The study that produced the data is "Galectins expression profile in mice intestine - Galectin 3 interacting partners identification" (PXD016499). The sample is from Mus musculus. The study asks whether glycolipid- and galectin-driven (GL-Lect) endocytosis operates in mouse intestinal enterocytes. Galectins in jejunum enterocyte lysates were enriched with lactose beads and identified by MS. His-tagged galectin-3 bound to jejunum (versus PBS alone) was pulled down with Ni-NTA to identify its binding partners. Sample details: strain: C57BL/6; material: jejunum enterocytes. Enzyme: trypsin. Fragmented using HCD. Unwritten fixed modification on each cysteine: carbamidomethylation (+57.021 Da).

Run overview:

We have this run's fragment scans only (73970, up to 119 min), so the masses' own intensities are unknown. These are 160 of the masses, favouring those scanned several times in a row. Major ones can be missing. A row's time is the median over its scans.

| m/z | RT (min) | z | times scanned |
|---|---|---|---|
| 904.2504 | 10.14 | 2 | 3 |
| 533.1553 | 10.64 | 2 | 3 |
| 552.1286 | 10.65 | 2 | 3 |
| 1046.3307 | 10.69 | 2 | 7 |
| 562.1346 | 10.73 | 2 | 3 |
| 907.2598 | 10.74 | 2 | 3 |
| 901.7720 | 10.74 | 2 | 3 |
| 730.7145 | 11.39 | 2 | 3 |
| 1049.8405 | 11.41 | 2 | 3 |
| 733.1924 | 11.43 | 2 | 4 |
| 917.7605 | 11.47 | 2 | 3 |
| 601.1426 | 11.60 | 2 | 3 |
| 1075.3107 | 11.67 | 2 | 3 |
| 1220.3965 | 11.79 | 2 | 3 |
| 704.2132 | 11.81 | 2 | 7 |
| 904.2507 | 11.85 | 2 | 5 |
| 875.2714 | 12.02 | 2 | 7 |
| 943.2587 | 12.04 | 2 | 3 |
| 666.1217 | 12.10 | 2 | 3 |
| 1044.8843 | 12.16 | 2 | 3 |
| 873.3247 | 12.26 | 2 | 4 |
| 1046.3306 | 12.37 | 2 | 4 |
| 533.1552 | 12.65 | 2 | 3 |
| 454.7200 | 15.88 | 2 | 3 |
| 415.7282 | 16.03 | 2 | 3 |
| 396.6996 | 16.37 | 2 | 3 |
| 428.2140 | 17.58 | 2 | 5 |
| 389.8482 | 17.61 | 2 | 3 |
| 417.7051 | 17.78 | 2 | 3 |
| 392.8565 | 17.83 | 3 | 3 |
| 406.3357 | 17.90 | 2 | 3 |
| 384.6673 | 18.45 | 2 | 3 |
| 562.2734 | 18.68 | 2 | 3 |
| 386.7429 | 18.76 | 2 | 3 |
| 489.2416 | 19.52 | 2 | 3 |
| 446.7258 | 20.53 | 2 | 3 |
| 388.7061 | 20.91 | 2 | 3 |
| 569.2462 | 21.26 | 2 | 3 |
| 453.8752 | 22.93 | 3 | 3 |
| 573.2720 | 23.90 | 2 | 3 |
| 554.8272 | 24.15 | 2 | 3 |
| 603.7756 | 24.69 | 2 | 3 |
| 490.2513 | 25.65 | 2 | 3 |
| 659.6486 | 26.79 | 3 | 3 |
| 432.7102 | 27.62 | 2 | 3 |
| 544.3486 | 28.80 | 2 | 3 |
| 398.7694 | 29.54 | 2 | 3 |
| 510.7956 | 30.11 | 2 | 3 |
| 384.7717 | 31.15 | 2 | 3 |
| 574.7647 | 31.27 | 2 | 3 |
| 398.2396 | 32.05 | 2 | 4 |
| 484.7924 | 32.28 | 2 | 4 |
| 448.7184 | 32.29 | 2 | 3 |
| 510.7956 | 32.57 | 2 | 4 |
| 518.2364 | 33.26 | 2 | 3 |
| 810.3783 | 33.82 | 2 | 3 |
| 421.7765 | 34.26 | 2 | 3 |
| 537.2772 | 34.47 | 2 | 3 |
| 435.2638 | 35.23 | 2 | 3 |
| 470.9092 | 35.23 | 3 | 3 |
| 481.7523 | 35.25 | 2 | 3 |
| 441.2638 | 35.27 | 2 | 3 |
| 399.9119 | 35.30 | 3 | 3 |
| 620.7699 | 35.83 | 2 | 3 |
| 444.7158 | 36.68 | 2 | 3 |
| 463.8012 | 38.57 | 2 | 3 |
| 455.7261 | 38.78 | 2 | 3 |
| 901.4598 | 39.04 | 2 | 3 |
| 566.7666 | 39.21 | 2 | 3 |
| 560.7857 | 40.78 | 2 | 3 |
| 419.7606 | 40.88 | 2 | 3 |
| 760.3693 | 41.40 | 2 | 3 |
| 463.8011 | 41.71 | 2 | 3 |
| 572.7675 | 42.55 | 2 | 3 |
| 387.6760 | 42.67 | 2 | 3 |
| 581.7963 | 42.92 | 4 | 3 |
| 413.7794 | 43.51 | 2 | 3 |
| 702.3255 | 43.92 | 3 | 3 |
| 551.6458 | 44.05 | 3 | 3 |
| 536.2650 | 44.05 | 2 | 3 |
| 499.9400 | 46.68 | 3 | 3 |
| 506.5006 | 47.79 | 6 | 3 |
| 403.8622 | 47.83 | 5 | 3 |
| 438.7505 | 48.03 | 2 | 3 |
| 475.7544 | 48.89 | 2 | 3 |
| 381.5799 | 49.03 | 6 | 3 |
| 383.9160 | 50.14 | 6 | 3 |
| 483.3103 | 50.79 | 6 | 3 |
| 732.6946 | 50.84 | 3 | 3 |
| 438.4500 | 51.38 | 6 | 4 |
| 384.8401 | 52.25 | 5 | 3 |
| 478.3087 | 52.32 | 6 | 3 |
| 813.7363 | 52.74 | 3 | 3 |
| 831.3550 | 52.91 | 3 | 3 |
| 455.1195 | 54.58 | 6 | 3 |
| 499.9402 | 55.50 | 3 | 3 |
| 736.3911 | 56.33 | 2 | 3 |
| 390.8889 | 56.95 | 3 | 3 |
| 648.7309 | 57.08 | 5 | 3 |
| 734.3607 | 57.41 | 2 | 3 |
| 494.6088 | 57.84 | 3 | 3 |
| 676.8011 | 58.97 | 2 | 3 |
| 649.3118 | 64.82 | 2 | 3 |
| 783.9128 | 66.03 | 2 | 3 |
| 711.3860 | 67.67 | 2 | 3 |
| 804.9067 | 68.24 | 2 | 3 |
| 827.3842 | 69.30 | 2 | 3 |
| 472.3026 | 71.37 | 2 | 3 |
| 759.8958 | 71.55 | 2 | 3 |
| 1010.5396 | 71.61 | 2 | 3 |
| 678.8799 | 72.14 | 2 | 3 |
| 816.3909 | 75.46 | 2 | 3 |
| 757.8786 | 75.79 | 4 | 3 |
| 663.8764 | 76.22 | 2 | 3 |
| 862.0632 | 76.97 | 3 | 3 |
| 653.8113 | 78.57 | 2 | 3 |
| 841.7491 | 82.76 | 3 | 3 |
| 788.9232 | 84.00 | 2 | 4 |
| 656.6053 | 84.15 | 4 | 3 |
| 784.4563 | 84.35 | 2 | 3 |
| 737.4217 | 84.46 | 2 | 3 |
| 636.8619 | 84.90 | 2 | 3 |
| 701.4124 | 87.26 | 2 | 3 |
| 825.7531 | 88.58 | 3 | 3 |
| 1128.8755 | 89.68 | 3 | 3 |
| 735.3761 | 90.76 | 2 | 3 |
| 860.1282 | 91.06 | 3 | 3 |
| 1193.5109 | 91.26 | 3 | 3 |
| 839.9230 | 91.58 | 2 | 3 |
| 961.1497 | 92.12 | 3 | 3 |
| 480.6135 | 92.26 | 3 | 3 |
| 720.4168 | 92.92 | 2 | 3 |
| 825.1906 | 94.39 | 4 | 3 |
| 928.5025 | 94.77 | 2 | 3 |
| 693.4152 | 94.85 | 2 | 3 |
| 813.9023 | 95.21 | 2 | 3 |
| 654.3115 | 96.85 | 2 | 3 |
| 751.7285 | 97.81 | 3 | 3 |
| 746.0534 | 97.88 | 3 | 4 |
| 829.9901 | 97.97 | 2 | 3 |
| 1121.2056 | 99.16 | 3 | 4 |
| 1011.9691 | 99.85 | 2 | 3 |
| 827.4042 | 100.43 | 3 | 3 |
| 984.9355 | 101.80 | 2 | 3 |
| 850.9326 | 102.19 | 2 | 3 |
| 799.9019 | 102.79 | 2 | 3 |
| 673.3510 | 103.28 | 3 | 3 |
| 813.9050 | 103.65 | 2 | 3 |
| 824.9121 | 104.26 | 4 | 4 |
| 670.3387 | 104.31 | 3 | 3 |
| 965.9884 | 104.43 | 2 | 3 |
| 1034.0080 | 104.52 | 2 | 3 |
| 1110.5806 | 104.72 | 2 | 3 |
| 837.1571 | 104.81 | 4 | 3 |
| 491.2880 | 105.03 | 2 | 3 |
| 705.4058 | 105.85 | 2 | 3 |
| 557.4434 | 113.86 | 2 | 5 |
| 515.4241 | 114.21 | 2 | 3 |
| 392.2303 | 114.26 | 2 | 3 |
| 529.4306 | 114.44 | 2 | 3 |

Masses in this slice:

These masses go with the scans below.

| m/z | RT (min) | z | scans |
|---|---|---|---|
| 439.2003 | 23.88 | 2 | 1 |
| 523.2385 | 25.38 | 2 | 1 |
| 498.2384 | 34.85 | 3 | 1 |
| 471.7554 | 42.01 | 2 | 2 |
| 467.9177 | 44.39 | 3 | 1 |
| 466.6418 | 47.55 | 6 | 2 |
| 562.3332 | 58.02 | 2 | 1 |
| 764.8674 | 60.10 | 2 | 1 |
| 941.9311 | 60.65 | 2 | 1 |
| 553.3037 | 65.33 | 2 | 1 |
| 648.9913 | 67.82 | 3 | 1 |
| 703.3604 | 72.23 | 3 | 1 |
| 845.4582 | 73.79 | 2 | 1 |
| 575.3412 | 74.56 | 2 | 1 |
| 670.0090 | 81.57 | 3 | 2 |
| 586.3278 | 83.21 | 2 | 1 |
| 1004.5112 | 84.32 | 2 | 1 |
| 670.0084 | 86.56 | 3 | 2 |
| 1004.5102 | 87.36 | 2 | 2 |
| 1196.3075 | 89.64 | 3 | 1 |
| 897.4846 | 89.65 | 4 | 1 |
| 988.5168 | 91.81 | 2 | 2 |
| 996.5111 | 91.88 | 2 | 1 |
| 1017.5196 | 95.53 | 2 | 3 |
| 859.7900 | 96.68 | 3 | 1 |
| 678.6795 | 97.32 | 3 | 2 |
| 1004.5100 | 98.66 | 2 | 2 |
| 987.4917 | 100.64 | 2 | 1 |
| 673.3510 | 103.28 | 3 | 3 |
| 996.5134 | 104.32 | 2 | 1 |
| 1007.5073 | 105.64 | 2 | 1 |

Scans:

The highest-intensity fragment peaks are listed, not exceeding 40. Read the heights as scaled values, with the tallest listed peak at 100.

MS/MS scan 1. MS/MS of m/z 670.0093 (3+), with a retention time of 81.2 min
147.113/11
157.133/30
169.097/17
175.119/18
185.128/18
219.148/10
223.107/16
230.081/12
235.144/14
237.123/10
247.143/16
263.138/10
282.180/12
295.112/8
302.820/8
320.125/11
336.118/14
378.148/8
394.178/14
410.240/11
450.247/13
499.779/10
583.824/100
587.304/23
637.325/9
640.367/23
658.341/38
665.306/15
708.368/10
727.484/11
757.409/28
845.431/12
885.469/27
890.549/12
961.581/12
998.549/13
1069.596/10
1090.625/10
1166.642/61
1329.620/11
Leading candidate: GDFM[Dioxidation]FVIPALQVAHFQR - 85%
Ion assignments: 175.119 y1 | 450.247 y3 | 587.304 y4 | 658.341 y5 | 757.409 y6 | 885.469 y7 | 998.549 y8 | 499.779 y8^2 | 1069.596 y9 | 1166.642 y10 | 583.824 y10^2 | 640.367 y11^2 | 320.125 b3 | 157.133 internal-AL-CO | 169.097 internal-PA | 185.128 internal-AL | 219.148 internal-FV-CO | 247.143 internal-FV | 282.180 internal-IPA | 410.240 internal-PALQ

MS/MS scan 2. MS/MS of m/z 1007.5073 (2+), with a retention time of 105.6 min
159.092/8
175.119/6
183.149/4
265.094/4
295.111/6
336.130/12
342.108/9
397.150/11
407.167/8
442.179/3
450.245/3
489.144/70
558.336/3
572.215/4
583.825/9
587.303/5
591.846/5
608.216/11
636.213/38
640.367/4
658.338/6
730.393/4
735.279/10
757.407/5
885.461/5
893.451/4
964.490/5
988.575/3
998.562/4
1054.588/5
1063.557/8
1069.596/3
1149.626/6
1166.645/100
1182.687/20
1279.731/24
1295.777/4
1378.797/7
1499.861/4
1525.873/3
Relative to scan 1, this peptide measures about 5.99 Da heavier. The peaks in common include scan 1's y5, y6, y7, y8, y9, y10, y10^2 and y11^2.
Leading candidate: GDFM[Oxidation]FVIPALQVAHFQR with a sodium ion in place of a proton (+21.982 Da) (unlocalised) - 90%
Ion assignments: 175.119 y1 | 450.245 y3 | 587.303 y4 | 658.338 y5 | 757.407 y6 | 885.461 y7 | 998.562 y8 | 1069.596 y9 | 1166.645 y10 | 583.825 y10^2 | 1279.731 y11 | 640.367 y11^2 | 1378.797 y12 | 1525.873 y13 | 342.108 b3 | 489.144 b4 | 636.213 b5 | 735.279 b6 | 1149.626 y10-NH3 | 572.215 b5-CH4SO | 608.216 a5 | 295.111 internal-FM[Oxidation] | 442.179 internal-FM[Oxidation]F

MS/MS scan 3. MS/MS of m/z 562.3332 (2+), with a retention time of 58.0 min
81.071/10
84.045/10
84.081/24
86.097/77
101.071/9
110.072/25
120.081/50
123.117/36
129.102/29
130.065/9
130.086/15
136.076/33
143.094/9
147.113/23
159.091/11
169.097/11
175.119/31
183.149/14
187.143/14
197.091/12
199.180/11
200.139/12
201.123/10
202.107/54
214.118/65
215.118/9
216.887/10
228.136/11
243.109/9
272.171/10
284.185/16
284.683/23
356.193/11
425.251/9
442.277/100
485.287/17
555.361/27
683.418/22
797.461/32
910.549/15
Leading candidate: VNLNQIPLGR - 99%
Ion assignments: 175.119 y1 | 442.277 y4 | 555.361 y5 | 683.418 y6 | 797.461 y7 | 910.549 y8 | 214.118 b2 | 425.251 y4-NH3 | 197.091 b2-NH3 | 200.139 internal-NL-CO | 228.136 internal-NL | 243.109 internal-NQ | 356.193 internal-LNQ | 84.045 imm Q-NH3 | 86.097 imm L/I | 101.071 imm Q

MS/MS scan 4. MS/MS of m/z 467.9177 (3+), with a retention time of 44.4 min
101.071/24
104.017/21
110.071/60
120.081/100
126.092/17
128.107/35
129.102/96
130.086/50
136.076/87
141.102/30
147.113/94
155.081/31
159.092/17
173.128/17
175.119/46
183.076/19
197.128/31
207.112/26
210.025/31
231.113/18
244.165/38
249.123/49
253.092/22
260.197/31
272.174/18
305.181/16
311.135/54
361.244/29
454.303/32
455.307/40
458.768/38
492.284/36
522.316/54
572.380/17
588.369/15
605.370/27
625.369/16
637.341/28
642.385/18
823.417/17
Leading candidate: K[Acetyl]TNYDIEHVIK - 20% / [Acetyl]-KTNYDIEHVIK - 15%
The site of the modification is ambiguous.
Ion assignments, taking the likeliest candidate: 147.113 y1 | 260.197 y2 | 625.369 y5 | 129.102 y1-H2O | 130.086 y1-NH3 | 244.165 a2 | 110.071 imm H | 126.092 imm K(ac)-NH3 | 136.076 imm Y

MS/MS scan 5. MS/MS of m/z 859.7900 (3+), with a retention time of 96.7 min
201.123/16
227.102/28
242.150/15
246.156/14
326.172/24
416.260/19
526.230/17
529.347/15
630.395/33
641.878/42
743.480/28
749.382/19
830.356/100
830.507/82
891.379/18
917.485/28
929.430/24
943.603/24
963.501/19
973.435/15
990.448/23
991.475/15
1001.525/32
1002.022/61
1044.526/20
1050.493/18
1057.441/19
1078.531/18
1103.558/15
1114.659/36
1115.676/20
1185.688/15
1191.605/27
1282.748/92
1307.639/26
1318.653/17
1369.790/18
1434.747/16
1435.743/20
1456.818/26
Leading candidate: DAQGTATYTVLSSPAGNLSLTLLQR - 90%
Ion assignments: 416.260 y3 | 529.347 y4 | 630.395 y5 | 743.480 y6 | 830.507 y7 | 943.603 y8 | 1114.659 y10 | 1185.688 y11 | 1282.748 y12 | 641.878 y12^2 | 1369.790 y13 | 1456.818 y14 | 526.230 b6-H2O | 891.379 b9-H2O | 990.448 b10-H2O | 201.123 internal-TV | 242.150 internal-LQ

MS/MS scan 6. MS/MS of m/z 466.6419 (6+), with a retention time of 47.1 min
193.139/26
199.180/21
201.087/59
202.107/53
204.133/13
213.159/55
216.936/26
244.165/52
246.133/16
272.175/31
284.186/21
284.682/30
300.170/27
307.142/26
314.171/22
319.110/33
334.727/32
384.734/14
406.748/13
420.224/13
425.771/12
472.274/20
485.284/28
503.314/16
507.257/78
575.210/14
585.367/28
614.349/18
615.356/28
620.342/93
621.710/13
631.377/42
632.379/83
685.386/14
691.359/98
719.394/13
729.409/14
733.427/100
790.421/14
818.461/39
Leading candidate: unknown

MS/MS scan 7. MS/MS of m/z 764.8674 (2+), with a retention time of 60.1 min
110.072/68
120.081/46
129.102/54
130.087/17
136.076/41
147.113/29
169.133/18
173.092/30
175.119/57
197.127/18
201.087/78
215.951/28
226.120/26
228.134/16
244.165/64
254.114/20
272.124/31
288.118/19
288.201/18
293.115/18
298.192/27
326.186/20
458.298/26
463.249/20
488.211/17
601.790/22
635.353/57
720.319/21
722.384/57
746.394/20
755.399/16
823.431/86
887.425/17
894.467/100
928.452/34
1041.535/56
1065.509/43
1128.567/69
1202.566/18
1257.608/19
Leading candidate: EAAESFATSPLSYR - 99%
Ion assignments: 175.119 y1 | 635.353 y5 | 722.384 y6 | 823.431 y7 | 894.467 y8 | 1041.535 y9 | 1128.567 y10 | 1257.608 y11 | 201.087 b2 | 272.124 b3 | 254.114 b3-H2O | 173.092 a2 | 288.118 internal-AES | 120.081 imm F | 136.076 imm Y

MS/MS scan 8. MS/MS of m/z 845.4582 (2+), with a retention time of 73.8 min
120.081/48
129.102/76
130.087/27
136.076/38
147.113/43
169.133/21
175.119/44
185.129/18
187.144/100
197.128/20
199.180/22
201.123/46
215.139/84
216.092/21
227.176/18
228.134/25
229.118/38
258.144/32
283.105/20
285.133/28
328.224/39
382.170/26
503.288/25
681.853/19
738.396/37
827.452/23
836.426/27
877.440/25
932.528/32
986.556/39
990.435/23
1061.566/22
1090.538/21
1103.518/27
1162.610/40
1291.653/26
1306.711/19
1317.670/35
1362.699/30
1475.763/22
Leading candidate: TILAETEGMLKDLQK - 99%
Ion assignments: 147.113 y1 | 503.288 y4 | 932.528 y8 | 1061.566 y9 | 1162.610 y10 | 1291.653 y11 | 1362.699 y12 | 681.853 y12^2 | 1475.763 y13 | 738.396 y13^2 | 215.139 b2 | 328.224 b3 | 129.102 y1-H2O | 130.087 y1-NH3 | 258.144 y2-NH3 | 197.128 b2-H2O | 187.144 a2 | 185.129 internal-LA | 199.180 internal-IL-CO | 201.123 internal-DL-CO | 227.176 internal-IL | 229.118 internal-DL

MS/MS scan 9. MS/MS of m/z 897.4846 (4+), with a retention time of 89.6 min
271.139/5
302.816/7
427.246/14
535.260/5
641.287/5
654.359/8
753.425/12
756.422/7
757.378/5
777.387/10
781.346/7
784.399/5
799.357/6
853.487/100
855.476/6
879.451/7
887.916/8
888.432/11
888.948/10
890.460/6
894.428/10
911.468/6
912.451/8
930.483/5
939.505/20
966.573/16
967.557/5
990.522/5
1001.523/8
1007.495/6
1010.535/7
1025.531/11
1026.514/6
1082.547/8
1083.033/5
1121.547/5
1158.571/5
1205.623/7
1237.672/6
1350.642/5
Leading candidate: AQAALQAVSAVQSGNLSLPGATANEGTLLPGQSPVLR - 60%
Ion assignments: 853.487 y8 | 427.246 y8^2 | 966.573 y9 | 939.505 y19^2 | 271.139 b3 | 654.359 b7 | 753.425 b8

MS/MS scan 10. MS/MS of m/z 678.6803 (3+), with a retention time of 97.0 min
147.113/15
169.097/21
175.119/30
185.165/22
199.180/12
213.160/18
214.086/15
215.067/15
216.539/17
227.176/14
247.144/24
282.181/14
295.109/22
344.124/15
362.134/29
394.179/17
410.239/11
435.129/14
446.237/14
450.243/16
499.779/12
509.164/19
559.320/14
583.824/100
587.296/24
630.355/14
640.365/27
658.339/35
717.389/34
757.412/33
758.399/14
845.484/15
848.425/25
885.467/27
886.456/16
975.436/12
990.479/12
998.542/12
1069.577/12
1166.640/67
Relative to scan 2, this peptide measures about 20.02 Da heavier. Recurring here: that scan's y5, y6, y7, y8, y9, y10, y10^2 and y11^2. Moved by the same mass: that scan's b3 to 362.134, b4 to 509.164.
Leading candidate: [Acetyl]-GDFM[Oxidation]FVIPALQVAHFQR - 90%
Ion assignments: 175.119 y1 | 450.243 y3 | 587.296 y4 | 658.339 y5 | 757.412 y6 | 885.467 y7 | 998.542 y8 | 499.779 y8^2 | 1069.577 y9 | 1166.640 y10 | 583.824 y10^2 | 640.365 y11^2 | 215.067 b2 | 362.134 b3 | 509.164 b4 | 344.124 b3-H2O | 169.097 internal-PA | 185.165 internal-VI-CO | 213.160 internal-VI | 247.144 internal-FV | 282.181 internal-IPA | 295.109 internal-FM[Oxidation] | 394.179 internal-M[Oxidation]FV | 410.239 internal-PALQ

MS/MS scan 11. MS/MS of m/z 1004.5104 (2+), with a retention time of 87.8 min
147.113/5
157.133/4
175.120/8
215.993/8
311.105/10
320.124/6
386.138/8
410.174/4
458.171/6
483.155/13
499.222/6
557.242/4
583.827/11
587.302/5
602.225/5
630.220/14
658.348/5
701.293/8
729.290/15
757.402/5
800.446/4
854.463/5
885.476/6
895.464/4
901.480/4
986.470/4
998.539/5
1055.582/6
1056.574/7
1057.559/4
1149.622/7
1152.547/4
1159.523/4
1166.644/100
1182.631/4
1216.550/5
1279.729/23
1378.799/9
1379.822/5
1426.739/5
Same neutral mass as scan 1, in a different charge state, but 7 min later. The peaks in common include scan 1's y1, y4, y5, y6, y7, y8, y10 and y10^2.
Leading candidate: GDFM[Dioxidation]FVIPALQVAHFQR - 90%
Ion assignments: 175.120 y1 | 587.302 y4 | 658.348 y5 | 757.402 y6 | 885.476 y7 | 998.539 y8 | 1166.644 y10 | 583.827 y10^2 | 1279.729 y11 | 1378.799 y12 | 320.124 b3 | 483.155 b4 | 630.220 b5 | 729.290 b6 | 1149.622 y10-NH3 | 602.225 a5 | 701.293 a6 | 311.105 internal-FM[Dioxidation] | 410.174 internal-M[Dioxidation]FV | 458.171 internal-FM[Dioxidation]F | 557.242 internal-FM[Dioxidation]FV

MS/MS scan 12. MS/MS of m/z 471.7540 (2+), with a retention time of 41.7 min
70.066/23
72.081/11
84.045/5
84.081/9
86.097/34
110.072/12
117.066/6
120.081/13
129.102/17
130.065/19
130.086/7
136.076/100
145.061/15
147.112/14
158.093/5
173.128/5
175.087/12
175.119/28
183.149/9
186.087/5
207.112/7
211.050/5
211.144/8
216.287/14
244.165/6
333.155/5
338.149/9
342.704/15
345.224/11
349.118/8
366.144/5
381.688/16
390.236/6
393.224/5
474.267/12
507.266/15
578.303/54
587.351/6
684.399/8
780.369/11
Leading candidate: SGGGPLEGLR - 99%
Ion assignments: 175.119 y1 | 345.224 y3 | 474.267 y4 | 587.351 y5 | 684.399 y6 | 342.704 y6^2 | 145.061 b2 | 158.093 y1-NH3 | 338.149 b5-H2O | 117.066 a2 | 70.066 imm P | 84.045 imm E-H2O | 86.097 imm L/I

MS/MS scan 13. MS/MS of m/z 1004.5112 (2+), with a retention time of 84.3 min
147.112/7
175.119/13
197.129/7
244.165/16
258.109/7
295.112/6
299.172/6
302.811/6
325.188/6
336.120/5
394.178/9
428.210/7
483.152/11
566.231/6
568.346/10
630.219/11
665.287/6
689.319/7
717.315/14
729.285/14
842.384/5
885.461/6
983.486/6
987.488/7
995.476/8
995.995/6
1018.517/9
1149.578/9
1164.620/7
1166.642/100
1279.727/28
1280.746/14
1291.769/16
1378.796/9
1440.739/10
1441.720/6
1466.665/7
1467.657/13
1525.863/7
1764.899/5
Leading candidate: GDFM[Dioxidation]FVIPALQVAHFQR - 40%
Ion assignments: 175.119 y1 | 885.461 y7 | 1166.642 y10 | 1279.727 y11 | 1378.796 y12 | 1525.863 y13 | 483.152 b4 | 630.219 b5 | 729.285 b6 | 842.384 b7 | 995.995 prec-NH3^2 | 299.172 internal-QVA

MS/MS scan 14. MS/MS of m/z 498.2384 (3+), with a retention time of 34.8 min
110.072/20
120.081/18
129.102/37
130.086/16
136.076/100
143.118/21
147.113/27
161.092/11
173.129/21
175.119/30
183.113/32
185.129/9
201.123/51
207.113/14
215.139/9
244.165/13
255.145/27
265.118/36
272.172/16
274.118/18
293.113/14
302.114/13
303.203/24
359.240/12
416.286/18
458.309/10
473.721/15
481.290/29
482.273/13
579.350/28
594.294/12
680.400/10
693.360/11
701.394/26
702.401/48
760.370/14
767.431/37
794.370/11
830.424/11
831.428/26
Leading candidate: TSLSASPFEHSSSR - 60%
Ion assignments: 175.119 y1 | 473.721 y8^2 | 161.092 a2 | 110.072 imm H | 120.081 imm F

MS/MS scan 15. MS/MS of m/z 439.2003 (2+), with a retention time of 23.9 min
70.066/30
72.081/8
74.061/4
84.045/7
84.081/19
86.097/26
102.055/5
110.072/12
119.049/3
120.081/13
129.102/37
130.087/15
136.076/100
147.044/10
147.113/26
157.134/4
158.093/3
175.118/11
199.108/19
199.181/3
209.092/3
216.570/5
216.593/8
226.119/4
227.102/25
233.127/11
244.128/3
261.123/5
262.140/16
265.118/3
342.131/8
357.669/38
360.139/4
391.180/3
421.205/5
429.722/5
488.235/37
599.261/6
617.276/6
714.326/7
Leading candidate: YPEPEDK - 99%
Ion assignments: 147.113 y1 | 262.140 y2 | 391.180 y3 | 488.235 y4 | 617.276 y5 | 714.326 y6 | 357.669 y6^2 | 261.123 b2 | 129.102 y1-H2O | 130.087 y1-NH3 | 244.128 y2-H2O | 599.261 y5-H2O | 233.127 a2 | 199.108 internal-PE-CO | 209.092 internal-PE-H2O | 227.102 internal-PE | 342.131 internal-PED | 70.066 imm P | 84.045 imm E-H2O | 84.081 imm K-NH3 | 102.055 imm E | 136.076 imm Y

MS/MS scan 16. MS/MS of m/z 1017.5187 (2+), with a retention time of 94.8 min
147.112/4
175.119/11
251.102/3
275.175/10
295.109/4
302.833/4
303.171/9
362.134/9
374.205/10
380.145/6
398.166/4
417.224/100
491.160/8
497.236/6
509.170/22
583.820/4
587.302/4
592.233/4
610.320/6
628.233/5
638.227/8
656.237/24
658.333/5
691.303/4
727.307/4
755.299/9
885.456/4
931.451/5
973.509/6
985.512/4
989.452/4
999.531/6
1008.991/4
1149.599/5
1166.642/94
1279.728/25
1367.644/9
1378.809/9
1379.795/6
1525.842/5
The same neutral mass as scan 10, in a different charge state, but 2 min earlier. The peaks in common include that scan's b3, b4, y1, y4, y5, y7, y10 and y10^2.
Leading candidate: [Acetyl]-GDFM[Oxidation]FVIPALQVAHFQR - 80%
Ion assignments: 175.119 y1 | 587.302 y4 | 658.333 y5 | 885.456 y7 | 1166.642 y10 | 583.820 y10^2 | 1279.728 y11 | 1378.809 y12 | 1525.842 y13 | 362.134 b3 | 509.170 b4 | 656.237 b5 | 755.299 b6 | 1149.599 y10-NH3 | 491.160 b4-H2O | 638.227 b5-H2O | 691.303 b6-CH4SO | 727.307 a6 | 985.512 prec-CH4SO^2 | 1008.991 prec-NH3^2 | 295.109 internal-FM[Oxidation]

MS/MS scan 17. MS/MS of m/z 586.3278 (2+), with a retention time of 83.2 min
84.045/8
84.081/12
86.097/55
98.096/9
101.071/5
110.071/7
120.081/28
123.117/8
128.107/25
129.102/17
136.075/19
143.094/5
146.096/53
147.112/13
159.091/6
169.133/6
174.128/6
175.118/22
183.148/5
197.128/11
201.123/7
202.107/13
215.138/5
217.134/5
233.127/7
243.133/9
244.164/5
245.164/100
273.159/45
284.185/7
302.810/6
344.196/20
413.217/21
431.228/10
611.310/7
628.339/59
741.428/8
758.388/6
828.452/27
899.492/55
Leading candidate: [Delta:H(2)C(2)]-VFASLPQVER - 80%
Ion assignments: 175.118 y1 | 628.339 y5 | 741.428 y6 | 828.452 y7 | 899.492 y8 | 273.159 b2 | 344.196 b3 | 431.228 b4 | 611.310 y5-NH3 | 413.217 b4-H2O | 98.096 a1 | 245.164 a2 | 201.123 internal-SL | 84.045 imm E-H2O | 86.097 imm L/I | 101.071 imm Q | 120.081 imm F

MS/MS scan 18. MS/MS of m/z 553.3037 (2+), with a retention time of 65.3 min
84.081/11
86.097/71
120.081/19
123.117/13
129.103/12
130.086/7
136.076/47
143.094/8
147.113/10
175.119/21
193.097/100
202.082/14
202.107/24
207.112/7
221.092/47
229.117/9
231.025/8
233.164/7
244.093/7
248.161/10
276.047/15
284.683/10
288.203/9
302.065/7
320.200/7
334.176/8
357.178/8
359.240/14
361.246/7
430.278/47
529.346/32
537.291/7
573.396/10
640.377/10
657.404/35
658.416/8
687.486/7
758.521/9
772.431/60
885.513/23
Leading candidate: GYLDQVAALR - 99%
Ion assignments: 175.119 y1 | 288.203 y2 | 359.240 y3 | 430.278 y4 | 529.346 y5 | 657.404 y6 | 772.431 y7 | 885.513 y8 | 221.092 b2 | 334.176 b3 | 640.377 y6-NH3 | 193.097 a2 | 229.117 internal-LD | 244.093 internal-DQ | 357.178 internal-LDQ | 86.097 imm L/I | 136.076 imm Y

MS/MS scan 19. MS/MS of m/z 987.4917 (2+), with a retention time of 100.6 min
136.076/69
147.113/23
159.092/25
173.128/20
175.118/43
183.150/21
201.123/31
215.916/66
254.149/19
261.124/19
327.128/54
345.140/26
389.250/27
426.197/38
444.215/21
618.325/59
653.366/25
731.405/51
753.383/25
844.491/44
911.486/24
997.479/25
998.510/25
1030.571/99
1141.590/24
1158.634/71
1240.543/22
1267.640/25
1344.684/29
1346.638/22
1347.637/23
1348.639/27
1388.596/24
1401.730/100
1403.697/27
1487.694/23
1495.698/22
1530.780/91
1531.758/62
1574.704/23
Leading candidate: GDATVEGWQWLINDTLR - 99%
Ion assignments: 175.118 y1 | 389.250 y3 | 618.325 y5 | 731.405 y6 | 844.491 y7 | 1030.571 y8 | 1158.634 y9 | 1344.684 y10 | 1401.730 y11 | 1530.780 y12 | 345.140 b4 | 444.215 b5 | 1141.590 y9-NH3 | 327.128 b4-H2O | 426.197 b5-H2O | 173.128 internal-TV-CO | 201.123 internal-TV | 159.092 imm W

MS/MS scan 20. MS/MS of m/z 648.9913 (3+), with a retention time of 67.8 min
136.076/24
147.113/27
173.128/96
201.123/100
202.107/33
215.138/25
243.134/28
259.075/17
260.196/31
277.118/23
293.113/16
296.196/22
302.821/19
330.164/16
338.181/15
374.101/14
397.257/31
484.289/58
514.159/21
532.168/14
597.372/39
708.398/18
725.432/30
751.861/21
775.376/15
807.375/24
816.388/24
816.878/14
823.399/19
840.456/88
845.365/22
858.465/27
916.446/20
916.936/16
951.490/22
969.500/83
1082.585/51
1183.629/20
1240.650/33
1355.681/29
Leading candidate: unassigned

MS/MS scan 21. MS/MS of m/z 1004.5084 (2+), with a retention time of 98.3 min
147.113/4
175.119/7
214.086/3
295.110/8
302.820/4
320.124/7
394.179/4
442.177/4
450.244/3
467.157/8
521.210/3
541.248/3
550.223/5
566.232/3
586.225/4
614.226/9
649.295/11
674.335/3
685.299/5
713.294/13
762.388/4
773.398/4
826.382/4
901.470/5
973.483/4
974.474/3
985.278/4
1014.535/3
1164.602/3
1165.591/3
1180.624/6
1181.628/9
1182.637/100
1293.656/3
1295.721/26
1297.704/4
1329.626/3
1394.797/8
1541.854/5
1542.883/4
Same neutral mass as scan 1, in a different charge state, but 17 min later. A modification may sit on another residue here, which would move the fragments between the two sites. Shared peaks include scan 1's b3, y1 and y3.
Leading candidate: GDFM[Oxidation]FVIPALQVAH[Oxidation]FQR - 75%
Ion assignments: 175.119 y1 | 450.244 y3 | 674.335 y5 | 773.398 y6 | 901.470 y7 | 1014.535 y8 | 1182.637 y10 | 1295.721 y11 | 1394.797 y12 | 1541.854 y13 | 320.124 b3 | 467.157 b4 | 614.226 b5 | 713.294 b6 | 826.382 b7 | 1165.591 y10-NH3 | 649.295 b6-CH4SO | 685.299 a6 | 295.110 internal-FM[Oxidation] | 394.179 internal-M[Oxidation]FV | 442.177 internal-FM[Oxidation]F | 541.248 internal-FM[Oxidation]FV

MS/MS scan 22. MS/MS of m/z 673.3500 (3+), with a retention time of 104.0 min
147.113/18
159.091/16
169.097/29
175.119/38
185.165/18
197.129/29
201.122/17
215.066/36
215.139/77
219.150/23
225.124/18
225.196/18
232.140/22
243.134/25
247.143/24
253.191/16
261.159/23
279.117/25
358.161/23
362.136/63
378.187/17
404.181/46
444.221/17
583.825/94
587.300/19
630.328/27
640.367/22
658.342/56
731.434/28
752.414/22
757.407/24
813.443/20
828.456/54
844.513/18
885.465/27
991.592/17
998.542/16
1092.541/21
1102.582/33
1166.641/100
Compared with scan 10, the neutral mass is about 15.99 Da lighter. The peaks in common include scan 10's y4, y5, y6, y7, y8, y10, y10^2 and y11^2.
Leading candidate: [Acetyl]-GDFMFVIPALQVAHFQR - 90%
Ion assignments: 175.119 y1 | 587.300 y4 | 658.342 y5 | 757.407 y6 | 885.465 y7 | 998.542 y8 | 1166.641 y10 | 583.825 y10^2 | 640.367 y11^2 | 215.066 b2 | 362.136 b3 | 169.097 internal-PA | 219.150 internal-FV-CO | 247.143 internal-FV | 279.117 internal-FM | 378.187 internal-MFV

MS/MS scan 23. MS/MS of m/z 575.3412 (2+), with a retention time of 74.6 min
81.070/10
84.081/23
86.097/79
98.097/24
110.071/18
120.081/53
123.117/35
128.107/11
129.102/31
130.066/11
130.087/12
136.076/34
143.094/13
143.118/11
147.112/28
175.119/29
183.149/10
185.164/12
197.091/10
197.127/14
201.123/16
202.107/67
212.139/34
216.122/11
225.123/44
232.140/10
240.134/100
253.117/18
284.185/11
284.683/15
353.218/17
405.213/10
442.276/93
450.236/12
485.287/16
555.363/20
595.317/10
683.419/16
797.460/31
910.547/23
Against scan 3, the neutral mass is about 26.02 Da heavier. The peaks in common include that scan's y1, y4, y5, y6, y7 and y8. Shifted by that mass: scan 3's b2 to 240.134.
Leading candidate: [Delta:H(2)C(2)]-VNLNQIPLGR - 85%
Ion assignments: 175.119 y1 | 232.140 y2 | 442.276 y4 | 555.363 y5 | 683.419 y6 | 797.460 y7 | 910.547 y8 | 240.134 b2 | 353.218 b3 | 595.317 b5 | 450.236 b4-NH3 | 98.097 a1 | 212.139 a2 | 86.097 imm L/I

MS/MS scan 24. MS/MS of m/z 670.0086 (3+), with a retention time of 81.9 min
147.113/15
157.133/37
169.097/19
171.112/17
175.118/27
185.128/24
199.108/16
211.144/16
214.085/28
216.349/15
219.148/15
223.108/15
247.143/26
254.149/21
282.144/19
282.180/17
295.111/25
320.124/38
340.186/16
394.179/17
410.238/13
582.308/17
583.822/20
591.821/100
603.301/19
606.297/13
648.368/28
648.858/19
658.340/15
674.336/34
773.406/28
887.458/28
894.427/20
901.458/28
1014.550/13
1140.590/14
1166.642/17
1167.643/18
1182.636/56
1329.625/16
Leading candidate: GDFM[Oxidation]FVIPALQVAH[Oxidation]FQR - 70%
Ion assignments: 175.118 y1 | 603.301 y4 | 674.336 y5 | 773.406 y6 | 901.458 y7 | 1014.550 y8 | 1182.636 y10 | 591.821 y10^2 | 648.368 y11^2 | 320.124 b3 | 282.180 internal-IPA | 394.179 internal-M[Oxidation]FV | 410.238 internal-PALQ

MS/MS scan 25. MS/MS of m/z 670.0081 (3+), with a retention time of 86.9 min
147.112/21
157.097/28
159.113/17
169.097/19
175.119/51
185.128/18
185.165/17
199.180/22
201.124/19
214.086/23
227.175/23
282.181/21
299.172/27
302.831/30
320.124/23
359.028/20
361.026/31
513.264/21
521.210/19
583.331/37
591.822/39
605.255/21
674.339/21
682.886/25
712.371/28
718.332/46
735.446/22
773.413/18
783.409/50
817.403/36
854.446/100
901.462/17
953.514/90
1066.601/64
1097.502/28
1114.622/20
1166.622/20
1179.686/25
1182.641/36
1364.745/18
Leading candidate: GDFM[Oxidation]FVIPALQVAH[Oxidation]FQR - 35%
Ion assignments: 175.119 y1 | 674.339 y5 | 773.413 y6 | 901.462 y7 | 1182.641 y10 | 591.822 y10^2 | 320.124 b3

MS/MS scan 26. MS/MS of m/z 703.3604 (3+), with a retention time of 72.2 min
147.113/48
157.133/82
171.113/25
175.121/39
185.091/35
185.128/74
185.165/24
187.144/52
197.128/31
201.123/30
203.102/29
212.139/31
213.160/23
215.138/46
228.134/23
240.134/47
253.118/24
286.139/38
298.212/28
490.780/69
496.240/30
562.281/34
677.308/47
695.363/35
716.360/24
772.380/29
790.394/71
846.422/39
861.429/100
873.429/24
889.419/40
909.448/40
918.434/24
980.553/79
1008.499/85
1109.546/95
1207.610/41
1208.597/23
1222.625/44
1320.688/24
Leading candidate: TTTLNEQLGQIHYIFSDK - 90%
Ion assignments: 147.113 y1 | 496.240 y4 | 772.380 y6 | 909.448 y7 | 1207.610 y10 | 1320.688 y11 | 846.422 y14^2 | 203.102 b2 | 716.360 y12-NH3^2 | 185.091 b2-H2O | 286.139 b3-H2O
Another precursor seems to contribute: AILTFALDSAEQK/2 at m/z 703.88, with 185.128 b2 | 298.212 b3 | 562.281 y5 | 677.308 y6 | 790.394 y7 | 861.429 y8 | 1008.499 y9 | 1109.546 y10 | 1222.625 y11

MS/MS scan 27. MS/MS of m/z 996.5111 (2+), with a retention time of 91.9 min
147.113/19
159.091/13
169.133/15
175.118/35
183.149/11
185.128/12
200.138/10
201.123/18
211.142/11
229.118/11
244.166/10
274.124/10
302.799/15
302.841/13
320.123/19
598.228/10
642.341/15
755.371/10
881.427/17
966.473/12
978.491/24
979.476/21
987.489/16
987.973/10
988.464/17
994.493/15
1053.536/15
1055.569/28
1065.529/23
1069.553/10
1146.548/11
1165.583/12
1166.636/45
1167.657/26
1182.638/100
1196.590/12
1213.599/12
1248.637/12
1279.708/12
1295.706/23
Leading candidate: GDFMFVIPALQVAH[Oxidation]FQR - 25% / GDFMFVIP[Oxidation]ALQVAHFQR - 5%
The site of the modification is ambiguous.
Ion assignments, taking the likeliest candidate: 175.118 y1 | 1182.638 y10 | 1295.706 y11 | 320.123 b3 | 598.228 b5 | 978.491 b9 | 987.489 prec-H2O^2

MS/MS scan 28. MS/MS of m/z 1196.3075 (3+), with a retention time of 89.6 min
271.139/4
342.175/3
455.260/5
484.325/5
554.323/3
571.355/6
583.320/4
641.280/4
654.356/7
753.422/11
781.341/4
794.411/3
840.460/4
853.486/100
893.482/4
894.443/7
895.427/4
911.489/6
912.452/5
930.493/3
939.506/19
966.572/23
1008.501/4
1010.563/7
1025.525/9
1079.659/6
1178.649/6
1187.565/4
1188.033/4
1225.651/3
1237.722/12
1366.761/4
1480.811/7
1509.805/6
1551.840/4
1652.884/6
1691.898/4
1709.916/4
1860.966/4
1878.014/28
Leading candidate: AQAALQAVSAVQSGNLSLPGATANEGTLLPGQSPVLR - 99%
Ion assignments: 484.325 y4 | 571.355 y5 | 853.486 y8 | 966.572 y9 | 1079.659 y10 | 1237.722 y12 | 1366.761 y13 | 1480.811 y14 | 1551.840 y15 | 1652.884 y16 | 1878.014 y19 | 939.506 y19^2 | 271.139 b3 | 342.175 b4 | 455.260 b5 | 583.320 b6 | 654.356 b7 | 753.422 b8 | 840.460 b9 | 911.489 b10 | 1010.563 b11 | 1225.651 b13 | 1509.805 b16 | 1709.916 b18 | 554.323 y5-NH3 | 1860.966 y19-NH3 | 930.493 y19-H2O^2 | 893.482 b10-H2O | 1691.898 b18-H2O

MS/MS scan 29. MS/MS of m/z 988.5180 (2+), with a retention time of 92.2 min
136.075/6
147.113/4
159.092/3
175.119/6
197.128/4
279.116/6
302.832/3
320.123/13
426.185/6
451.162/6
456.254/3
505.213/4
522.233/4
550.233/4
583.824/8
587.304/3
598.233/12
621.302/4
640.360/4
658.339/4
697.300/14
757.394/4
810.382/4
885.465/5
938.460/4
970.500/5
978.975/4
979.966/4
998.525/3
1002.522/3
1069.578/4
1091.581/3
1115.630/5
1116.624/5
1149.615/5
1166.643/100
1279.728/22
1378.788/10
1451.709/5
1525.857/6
Compared with scan 1, this peptide measures about 31.98 Da lighter. The peaks in common include that scan's y1, y4, y5, y7, y9, y10, y10^2 and y11^2.
Leading candidate: GDFMFVIPALQVAHFQR - 99%
Ion assignments: 175.119 y1 | 587.304 y4 | 658.339 y5 | 885.465 y7 | 1069.578 y9 | 1166.643 y10 | 583.824 y10^2 | 1279.728 y11 | 640.360 y11^2 | 1378.788 y12 | 1525.857 y13 | 320.123 b3 | 451.162 b4 | 598.233 b5 | 697.300 b6 | 810.382 b7 | 1149.615 y10-NH3 | 279.116 internal-FM | 426.185 internal-FMF

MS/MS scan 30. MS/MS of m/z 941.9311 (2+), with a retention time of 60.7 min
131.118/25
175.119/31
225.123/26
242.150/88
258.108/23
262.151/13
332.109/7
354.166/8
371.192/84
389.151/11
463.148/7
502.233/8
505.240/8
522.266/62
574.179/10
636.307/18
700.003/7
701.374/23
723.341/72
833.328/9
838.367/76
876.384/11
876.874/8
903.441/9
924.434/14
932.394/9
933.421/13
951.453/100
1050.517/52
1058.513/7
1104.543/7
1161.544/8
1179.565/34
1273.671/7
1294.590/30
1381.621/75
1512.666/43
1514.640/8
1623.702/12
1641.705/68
Leading candidate: IQEMSDEVLDSNPYSR - 99%
Ion assignments: 175.119 y1 | 262.151 y2 | 522.266 y4 | 636.307 y5 | 723.341 y6 | 838.367 y7 | 951.453 y8 | 1050.517 y9 | 1179.565 y10 | 1294.590 y11 | 1381.621 y12 | 1512.666 y13 | 1641.705 y14 | 242.150 b2 | 371.192 b3 | 502.233 b4 | 833.328 b7 | 932.394 b8 | 505.240 y4-NH3 | 1161.544 y10-H2O | 1623.702 y14-H2O | 876.384 y15-H2O^2 | 876.874 y15-NH3^2 | 225.123 b2-NH3 | 354.166 b3-NH3 | 933.421 prec-NH3^2 | 258.108 internal-QE | 332.109 internal-SDE | 389.151 internal-QEM | 463.148 internal-EMSD

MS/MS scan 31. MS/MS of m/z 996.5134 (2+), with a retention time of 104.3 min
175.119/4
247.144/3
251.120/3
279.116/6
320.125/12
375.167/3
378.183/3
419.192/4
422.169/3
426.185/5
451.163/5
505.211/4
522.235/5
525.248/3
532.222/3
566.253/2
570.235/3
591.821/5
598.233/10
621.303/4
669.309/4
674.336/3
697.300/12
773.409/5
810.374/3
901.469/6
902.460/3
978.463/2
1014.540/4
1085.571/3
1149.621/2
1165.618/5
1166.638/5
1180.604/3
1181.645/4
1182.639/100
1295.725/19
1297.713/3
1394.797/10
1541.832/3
Against scan 29, this peptide measures about 15.99 Da heavier. The peaks in common include that scan's b3, b4, b5, b6, b7 and y1. Shifted by that mass, divided by the ion's charge: scan 29's y5 to 674.336, y7 to 901.469, y9 to 1085.571, y10 to 1182.639, y10^2 to 591.821.
Leading candidate: GDFMFVIPALQVAH[Oxidation]FQR - 70%
Ion assignments: 175.119 y1 | 674.336 y5 | 773.409 y6 | 901.469 y7 | 1014.540 y8 | 1085.571 y9 | 1182.639 y10 | 591.821 y10^2 | 1295.725 y11 | 1394.797 y12 | 1541.832 y13 | 320.125 b3 | 451.163 b4 | 598.233 b5 | 697.300 b6 | 810.374 b7 | 978.463 b9 | 1165.618 y10-NH3 | 570.235 a5 | 669.309 a6 | 247.144 internal-FV | 251.120 internal-FM-CO | 279.116 internal-FM | 378.183 internal-MFV | 426.185 internal-FMF

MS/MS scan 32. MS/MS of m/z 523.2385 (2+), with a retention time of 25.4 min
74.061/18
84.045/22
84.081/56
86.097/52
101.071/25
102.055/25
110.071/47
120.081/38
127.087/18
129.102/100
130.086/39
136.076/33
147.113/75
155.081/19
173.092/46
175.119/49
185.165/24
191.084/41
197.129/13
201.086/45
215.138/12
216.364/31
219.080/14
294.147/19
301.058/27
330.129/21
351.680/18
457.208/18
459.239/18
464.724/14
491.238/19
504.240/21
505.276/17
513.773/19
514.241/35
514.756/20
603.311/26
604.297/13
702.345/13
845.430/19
Leading candidate: M[Oxidation]AQELYM[Oxidation]K - 99%
Ion assignments: 147.113 y1 | 294.147 y2 | 457.208 y3 | 219.080 b2 | 129.102 y1-H2O | 130.086 y1-NH3 | 155.081 b2-CH4SO | 191.084 a2 | 491.238 prec-CH4SO^2 | 514.241 prec-H2O^2 | 84.045 imm E-H2O | 84.081 imm K-NH3 | 86.097 imm L/I | 101.071 imm Q | 102.055 imm E | 136.076 imm Y

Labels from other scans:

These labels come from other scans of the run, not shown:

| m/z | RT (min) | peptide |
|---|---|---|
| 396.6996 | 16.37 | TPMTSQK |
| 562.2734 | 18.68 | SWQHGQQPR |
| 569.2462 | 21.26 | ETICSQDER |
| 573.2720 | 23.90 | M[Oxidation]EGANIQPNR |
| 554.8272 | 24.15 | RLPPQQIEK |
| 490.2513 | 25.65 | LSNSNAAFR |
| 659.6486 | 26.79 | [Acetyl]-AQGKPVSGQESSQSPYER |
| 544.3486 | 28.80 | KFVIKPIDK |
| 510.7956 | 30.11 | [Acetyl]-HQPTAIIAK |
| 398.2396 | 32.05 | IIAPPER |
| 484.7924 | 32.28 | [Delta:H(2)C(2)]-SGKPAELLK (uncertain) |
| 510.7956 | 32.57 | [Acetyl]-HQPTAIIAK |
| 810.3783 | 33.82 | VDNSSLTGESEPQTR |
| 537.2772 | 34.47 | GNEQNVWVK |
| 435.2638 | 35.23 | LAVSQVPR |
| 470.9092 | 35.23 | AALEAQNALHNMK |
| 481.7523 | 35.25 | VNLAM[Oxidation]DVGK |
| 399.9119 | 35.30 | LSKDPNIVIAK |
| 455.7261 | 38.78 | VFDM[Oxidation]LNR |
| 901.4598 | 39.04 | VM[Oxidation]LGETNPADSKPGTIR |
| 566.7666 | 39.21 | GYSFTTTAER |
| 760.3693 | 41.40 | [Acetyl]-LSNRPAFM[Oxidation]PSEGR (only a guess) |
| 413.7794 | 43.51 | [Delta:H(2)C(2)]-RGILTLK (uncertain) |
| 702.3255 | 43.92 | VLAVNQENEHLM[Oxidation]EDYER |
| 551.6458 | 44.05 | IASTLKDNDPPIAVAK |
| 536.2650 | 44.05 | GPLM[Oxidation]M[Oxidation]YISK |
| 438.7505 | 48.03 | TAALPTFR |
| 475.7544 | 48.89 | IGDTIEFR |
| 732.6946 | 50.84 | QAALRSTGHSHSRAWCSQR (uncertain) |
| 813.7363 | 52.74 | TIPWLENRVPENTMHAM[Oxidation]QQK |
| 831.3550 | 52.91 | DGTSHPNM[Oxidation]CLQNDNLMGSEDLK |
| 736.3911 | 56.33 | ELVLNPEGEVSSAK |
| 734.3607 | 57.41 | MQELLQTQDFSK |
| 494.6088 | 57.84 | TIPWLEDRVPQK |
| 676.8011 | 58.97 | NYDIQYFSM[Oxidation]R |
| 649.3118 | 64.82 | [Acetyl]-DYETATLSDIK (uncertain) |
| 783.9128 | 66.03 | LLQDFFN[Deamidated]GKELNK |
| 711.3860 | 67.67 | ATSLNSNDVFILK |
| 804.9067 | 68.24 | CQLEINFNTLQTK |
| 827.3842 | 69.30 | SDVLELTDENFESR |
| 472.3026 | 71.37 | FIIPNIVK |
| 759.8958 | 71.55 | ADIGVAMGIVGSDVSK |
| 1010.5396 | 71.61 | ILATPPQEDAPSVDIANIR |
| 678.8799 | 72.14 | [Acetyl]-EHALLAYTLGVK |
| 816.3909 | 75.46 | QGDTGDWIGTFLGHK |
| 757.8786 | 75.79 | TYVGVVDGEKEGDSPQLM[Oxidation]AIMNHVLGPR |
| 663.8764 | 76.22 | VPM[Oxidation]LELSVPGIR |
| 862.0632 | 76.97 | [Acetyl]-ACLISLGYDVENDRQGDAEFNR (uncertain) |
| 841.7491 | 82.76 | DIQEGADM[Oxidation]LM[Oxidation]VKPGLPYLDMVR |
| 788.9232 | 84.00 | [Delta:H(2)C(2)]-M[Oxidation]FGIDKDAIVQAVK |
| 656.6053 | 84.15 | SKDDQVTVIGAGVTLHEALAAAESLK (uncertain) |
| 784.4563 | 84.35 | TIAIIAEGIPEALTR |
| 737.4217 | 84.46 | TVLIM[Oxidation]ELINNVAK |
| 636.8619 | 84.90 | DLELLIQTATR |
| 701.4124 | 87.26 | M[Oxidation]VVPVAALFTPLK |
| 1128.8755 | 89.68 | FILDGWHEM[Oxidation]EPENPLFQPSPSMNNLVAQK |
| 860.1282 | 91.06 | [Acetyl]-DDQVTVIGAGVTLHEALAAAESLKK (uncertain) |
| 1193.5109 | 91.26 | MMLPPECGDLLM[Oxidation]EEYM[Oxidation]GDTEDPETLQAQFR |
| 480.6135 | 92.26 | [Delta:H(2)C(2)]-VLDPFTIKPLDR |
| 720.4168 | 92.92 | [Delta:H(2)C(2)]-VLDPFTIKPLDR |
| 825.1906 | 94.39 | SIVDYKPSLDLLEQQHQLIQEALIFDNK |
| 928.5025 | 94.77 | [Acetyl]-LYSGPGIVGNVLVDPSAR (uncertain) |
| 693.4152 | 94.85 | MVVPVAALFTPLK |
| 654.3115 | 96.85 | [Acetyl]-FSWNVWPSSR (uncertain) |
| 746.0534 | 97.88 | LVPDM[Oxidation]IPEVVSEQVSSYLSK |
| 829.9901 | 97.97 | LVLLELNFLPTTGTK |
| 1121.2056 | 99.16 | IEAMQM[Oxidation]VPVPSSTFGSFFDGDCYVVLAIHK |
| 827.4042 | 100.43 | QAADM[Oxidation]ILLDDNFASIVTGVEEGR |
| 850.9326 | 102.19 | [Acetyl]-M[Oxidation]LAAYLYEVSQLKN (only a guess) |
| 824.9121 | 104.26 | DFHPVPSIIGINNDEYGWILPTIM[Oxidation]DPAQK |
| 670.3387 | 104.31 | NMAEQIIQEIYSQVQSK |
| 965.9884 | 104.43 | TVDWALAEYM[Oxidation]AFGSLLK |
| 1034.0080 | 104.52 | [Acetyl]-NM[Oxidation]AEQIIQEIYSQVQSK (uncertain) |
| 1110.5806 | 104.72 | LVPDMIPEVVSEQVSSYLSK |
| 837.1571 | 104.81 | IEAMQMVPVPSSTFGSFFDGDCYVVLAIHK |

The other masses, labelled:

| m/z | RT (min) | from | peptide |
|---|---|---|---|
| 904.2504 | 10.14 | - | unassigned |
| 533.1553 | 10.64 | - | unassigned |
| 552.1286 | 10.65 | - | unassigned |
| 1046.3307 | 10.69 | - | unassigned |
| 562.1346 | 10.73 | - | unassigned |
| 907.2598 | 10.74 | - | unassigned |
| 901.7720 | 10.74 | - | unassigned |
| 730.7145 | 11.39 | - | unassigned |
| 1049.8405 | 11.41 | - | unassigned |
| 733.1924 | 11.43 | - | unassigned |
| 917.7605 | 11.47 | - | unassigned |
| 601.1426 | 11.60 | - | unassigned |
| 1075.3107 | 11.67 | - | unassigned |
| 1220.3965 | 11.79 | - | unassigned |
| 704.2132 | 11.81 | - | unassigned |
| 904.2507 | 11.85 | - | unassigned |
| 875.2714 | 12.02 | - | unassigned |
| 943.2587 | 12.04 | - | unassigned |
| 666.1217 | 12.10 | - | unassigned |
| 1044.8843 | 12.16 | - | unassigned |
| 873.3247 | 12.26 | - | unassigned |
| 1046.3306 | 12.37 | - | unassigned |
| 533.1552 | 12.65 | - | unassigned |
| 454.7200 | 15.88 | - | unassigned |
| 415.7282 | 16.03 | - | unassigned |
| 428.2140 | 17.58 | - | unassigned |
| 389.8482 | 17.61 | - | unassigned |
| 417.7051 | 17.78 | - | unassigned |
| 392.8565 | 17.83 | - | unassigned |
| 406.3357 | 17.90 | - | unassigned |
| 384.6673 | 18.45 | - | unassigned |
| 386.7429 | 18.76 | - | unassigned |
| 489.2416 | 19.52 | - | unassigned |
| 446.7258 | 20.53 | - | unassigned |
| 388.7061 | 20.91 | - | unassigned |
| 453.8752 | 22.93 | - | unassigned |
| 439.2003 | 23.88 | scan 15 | YPEPEDK |
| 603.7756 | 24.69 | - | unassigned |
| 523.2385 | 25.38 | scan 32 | M[Oxidation]AQELYM[Oxidation]K |
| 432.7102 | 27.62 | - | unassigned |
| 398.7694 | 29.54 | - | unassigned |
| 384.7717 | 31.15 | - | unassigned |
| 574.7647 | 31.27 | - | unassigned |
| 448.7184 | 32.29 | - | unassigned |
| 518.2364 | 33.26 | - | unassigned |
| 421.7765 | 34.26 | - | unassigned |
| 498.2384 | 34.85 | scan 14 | TSLSASPFEHSSSR (uncertain) |
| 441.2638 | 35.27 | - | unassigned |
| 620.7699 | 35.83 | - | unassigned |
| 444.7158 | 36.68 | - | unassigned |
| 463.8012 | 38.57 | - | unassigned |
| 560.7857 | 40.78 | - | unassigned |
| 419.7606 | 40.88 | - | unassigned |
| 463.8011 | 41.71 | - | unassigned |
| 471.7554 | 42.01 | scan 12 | SGGGPLEGLR |
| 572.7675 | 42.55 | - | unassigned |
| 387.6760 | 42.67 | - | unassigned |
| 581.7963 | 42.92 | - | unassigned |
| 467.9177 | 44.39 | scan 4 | K[Acetyl]TNYDIEHVIK (only a guess) |
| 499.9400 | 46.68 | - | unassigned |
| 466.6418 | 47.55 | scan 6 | unassigned |
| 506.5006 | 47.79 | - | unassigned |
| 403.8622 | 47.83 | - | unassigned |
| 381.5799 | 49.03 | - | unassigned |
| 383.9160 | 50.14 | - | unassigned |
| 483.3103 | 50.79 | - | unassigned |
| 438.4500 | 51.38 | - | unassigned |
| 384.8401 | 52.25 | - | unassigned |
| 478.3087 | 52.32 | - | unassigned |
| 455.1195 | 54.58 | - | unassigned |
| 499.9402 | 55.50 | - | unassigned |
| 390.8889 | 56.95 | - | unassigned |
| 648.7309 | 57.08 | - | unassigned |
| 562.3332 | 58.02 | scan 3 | VNLNQIPLGR |
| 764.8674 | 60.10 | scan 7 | EAAESFATSPLSYR |
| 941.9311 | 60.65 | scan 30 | IQEMSDEVLDSNPYSR |
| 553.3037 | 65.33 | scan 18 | GYLDQVAALR |
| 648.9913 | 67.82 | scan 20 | unassigned |
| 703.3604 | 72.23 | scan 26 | TTTLNEQLGQIHYIFSDK |
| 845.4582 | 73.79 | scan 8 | TILAETEGMLKDLQK |
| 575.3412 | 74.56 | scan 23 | [Delta:H(2)C(2)]-VNLNQIPLGR |
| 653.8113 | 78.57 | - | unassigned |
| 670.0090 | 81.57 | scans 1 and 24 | GDFM[Dioxidation]FVIPALQVAHFQR |
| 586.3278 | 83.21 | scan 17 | [Delta:H(2)C(2)]-VFASLPQVER (uncertain) |
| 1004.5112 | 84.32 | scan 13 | GDFM[Dioxidation]FVIPALQVAHFQR (only a guess) |
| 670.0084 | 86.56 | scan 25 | GDFM[Oxidation]FVIPALQVAH[Oxidation]FQR (only a guess) |
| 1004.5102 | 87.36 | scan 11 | GDFM[Dioxidation]FVIPALQVAHFQR |
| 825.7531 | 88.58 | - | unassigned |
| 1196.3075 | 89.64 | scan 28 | AQAALQAVSAVQSGNLSLPGATANEGTLLPGQSPVLR |
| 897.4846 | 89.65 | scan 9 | AQAALQAVSAVQSGNLSLPGATANEGTLLPGQSPVLR (uncertain) |
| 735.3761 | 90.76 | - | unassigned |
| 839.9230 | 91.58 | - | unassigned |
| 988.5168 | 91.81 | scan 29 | GDFMFVIPALQVAHFQR |
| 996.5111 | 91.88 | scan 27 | GDFMFVIPALQVAH[Oxidation]FQR (only a guess) |
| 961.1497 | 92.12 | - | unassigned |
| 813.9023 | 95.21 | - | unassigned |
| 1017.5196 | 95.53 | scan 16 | [Acetyl]-GDFM[Oxidation]FVIPALQVAHFQR (uncertain) |
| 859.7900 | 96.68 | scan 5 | DAQGTATYTVLSSPAGNLSLTLLQR |
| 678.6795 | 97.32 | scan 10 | [Acetyl]-GDFM[Oxidation]FVIPALQVAHFQR |
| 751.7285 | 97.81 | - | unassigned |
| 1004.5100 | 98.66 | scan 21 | GDFM[Oxidation]FVIPALQVAH[Oxidation]FQR (uncertain) |
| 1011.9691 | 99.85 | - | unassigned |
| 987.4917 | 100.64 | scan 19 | GDATVEGWQWLINDTLR |
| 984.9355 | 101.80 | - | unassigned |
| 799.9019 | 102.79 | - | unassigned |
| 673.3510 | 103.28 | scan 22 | [Acetyl]-GDFMFVIPALQVAHFQR |
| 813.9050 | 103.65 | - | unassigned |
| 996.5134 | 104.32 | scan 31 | GDFMFVIPALQVAH[Oxidation]FQR (uncertain) |
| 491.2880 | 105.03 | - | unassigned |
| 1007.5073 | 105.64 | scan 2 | GDFM[Oxidation]FVIPALQVAHFQR and a sodium ion in place of a proton (+21.982 Da), position not fixed by the fragments |
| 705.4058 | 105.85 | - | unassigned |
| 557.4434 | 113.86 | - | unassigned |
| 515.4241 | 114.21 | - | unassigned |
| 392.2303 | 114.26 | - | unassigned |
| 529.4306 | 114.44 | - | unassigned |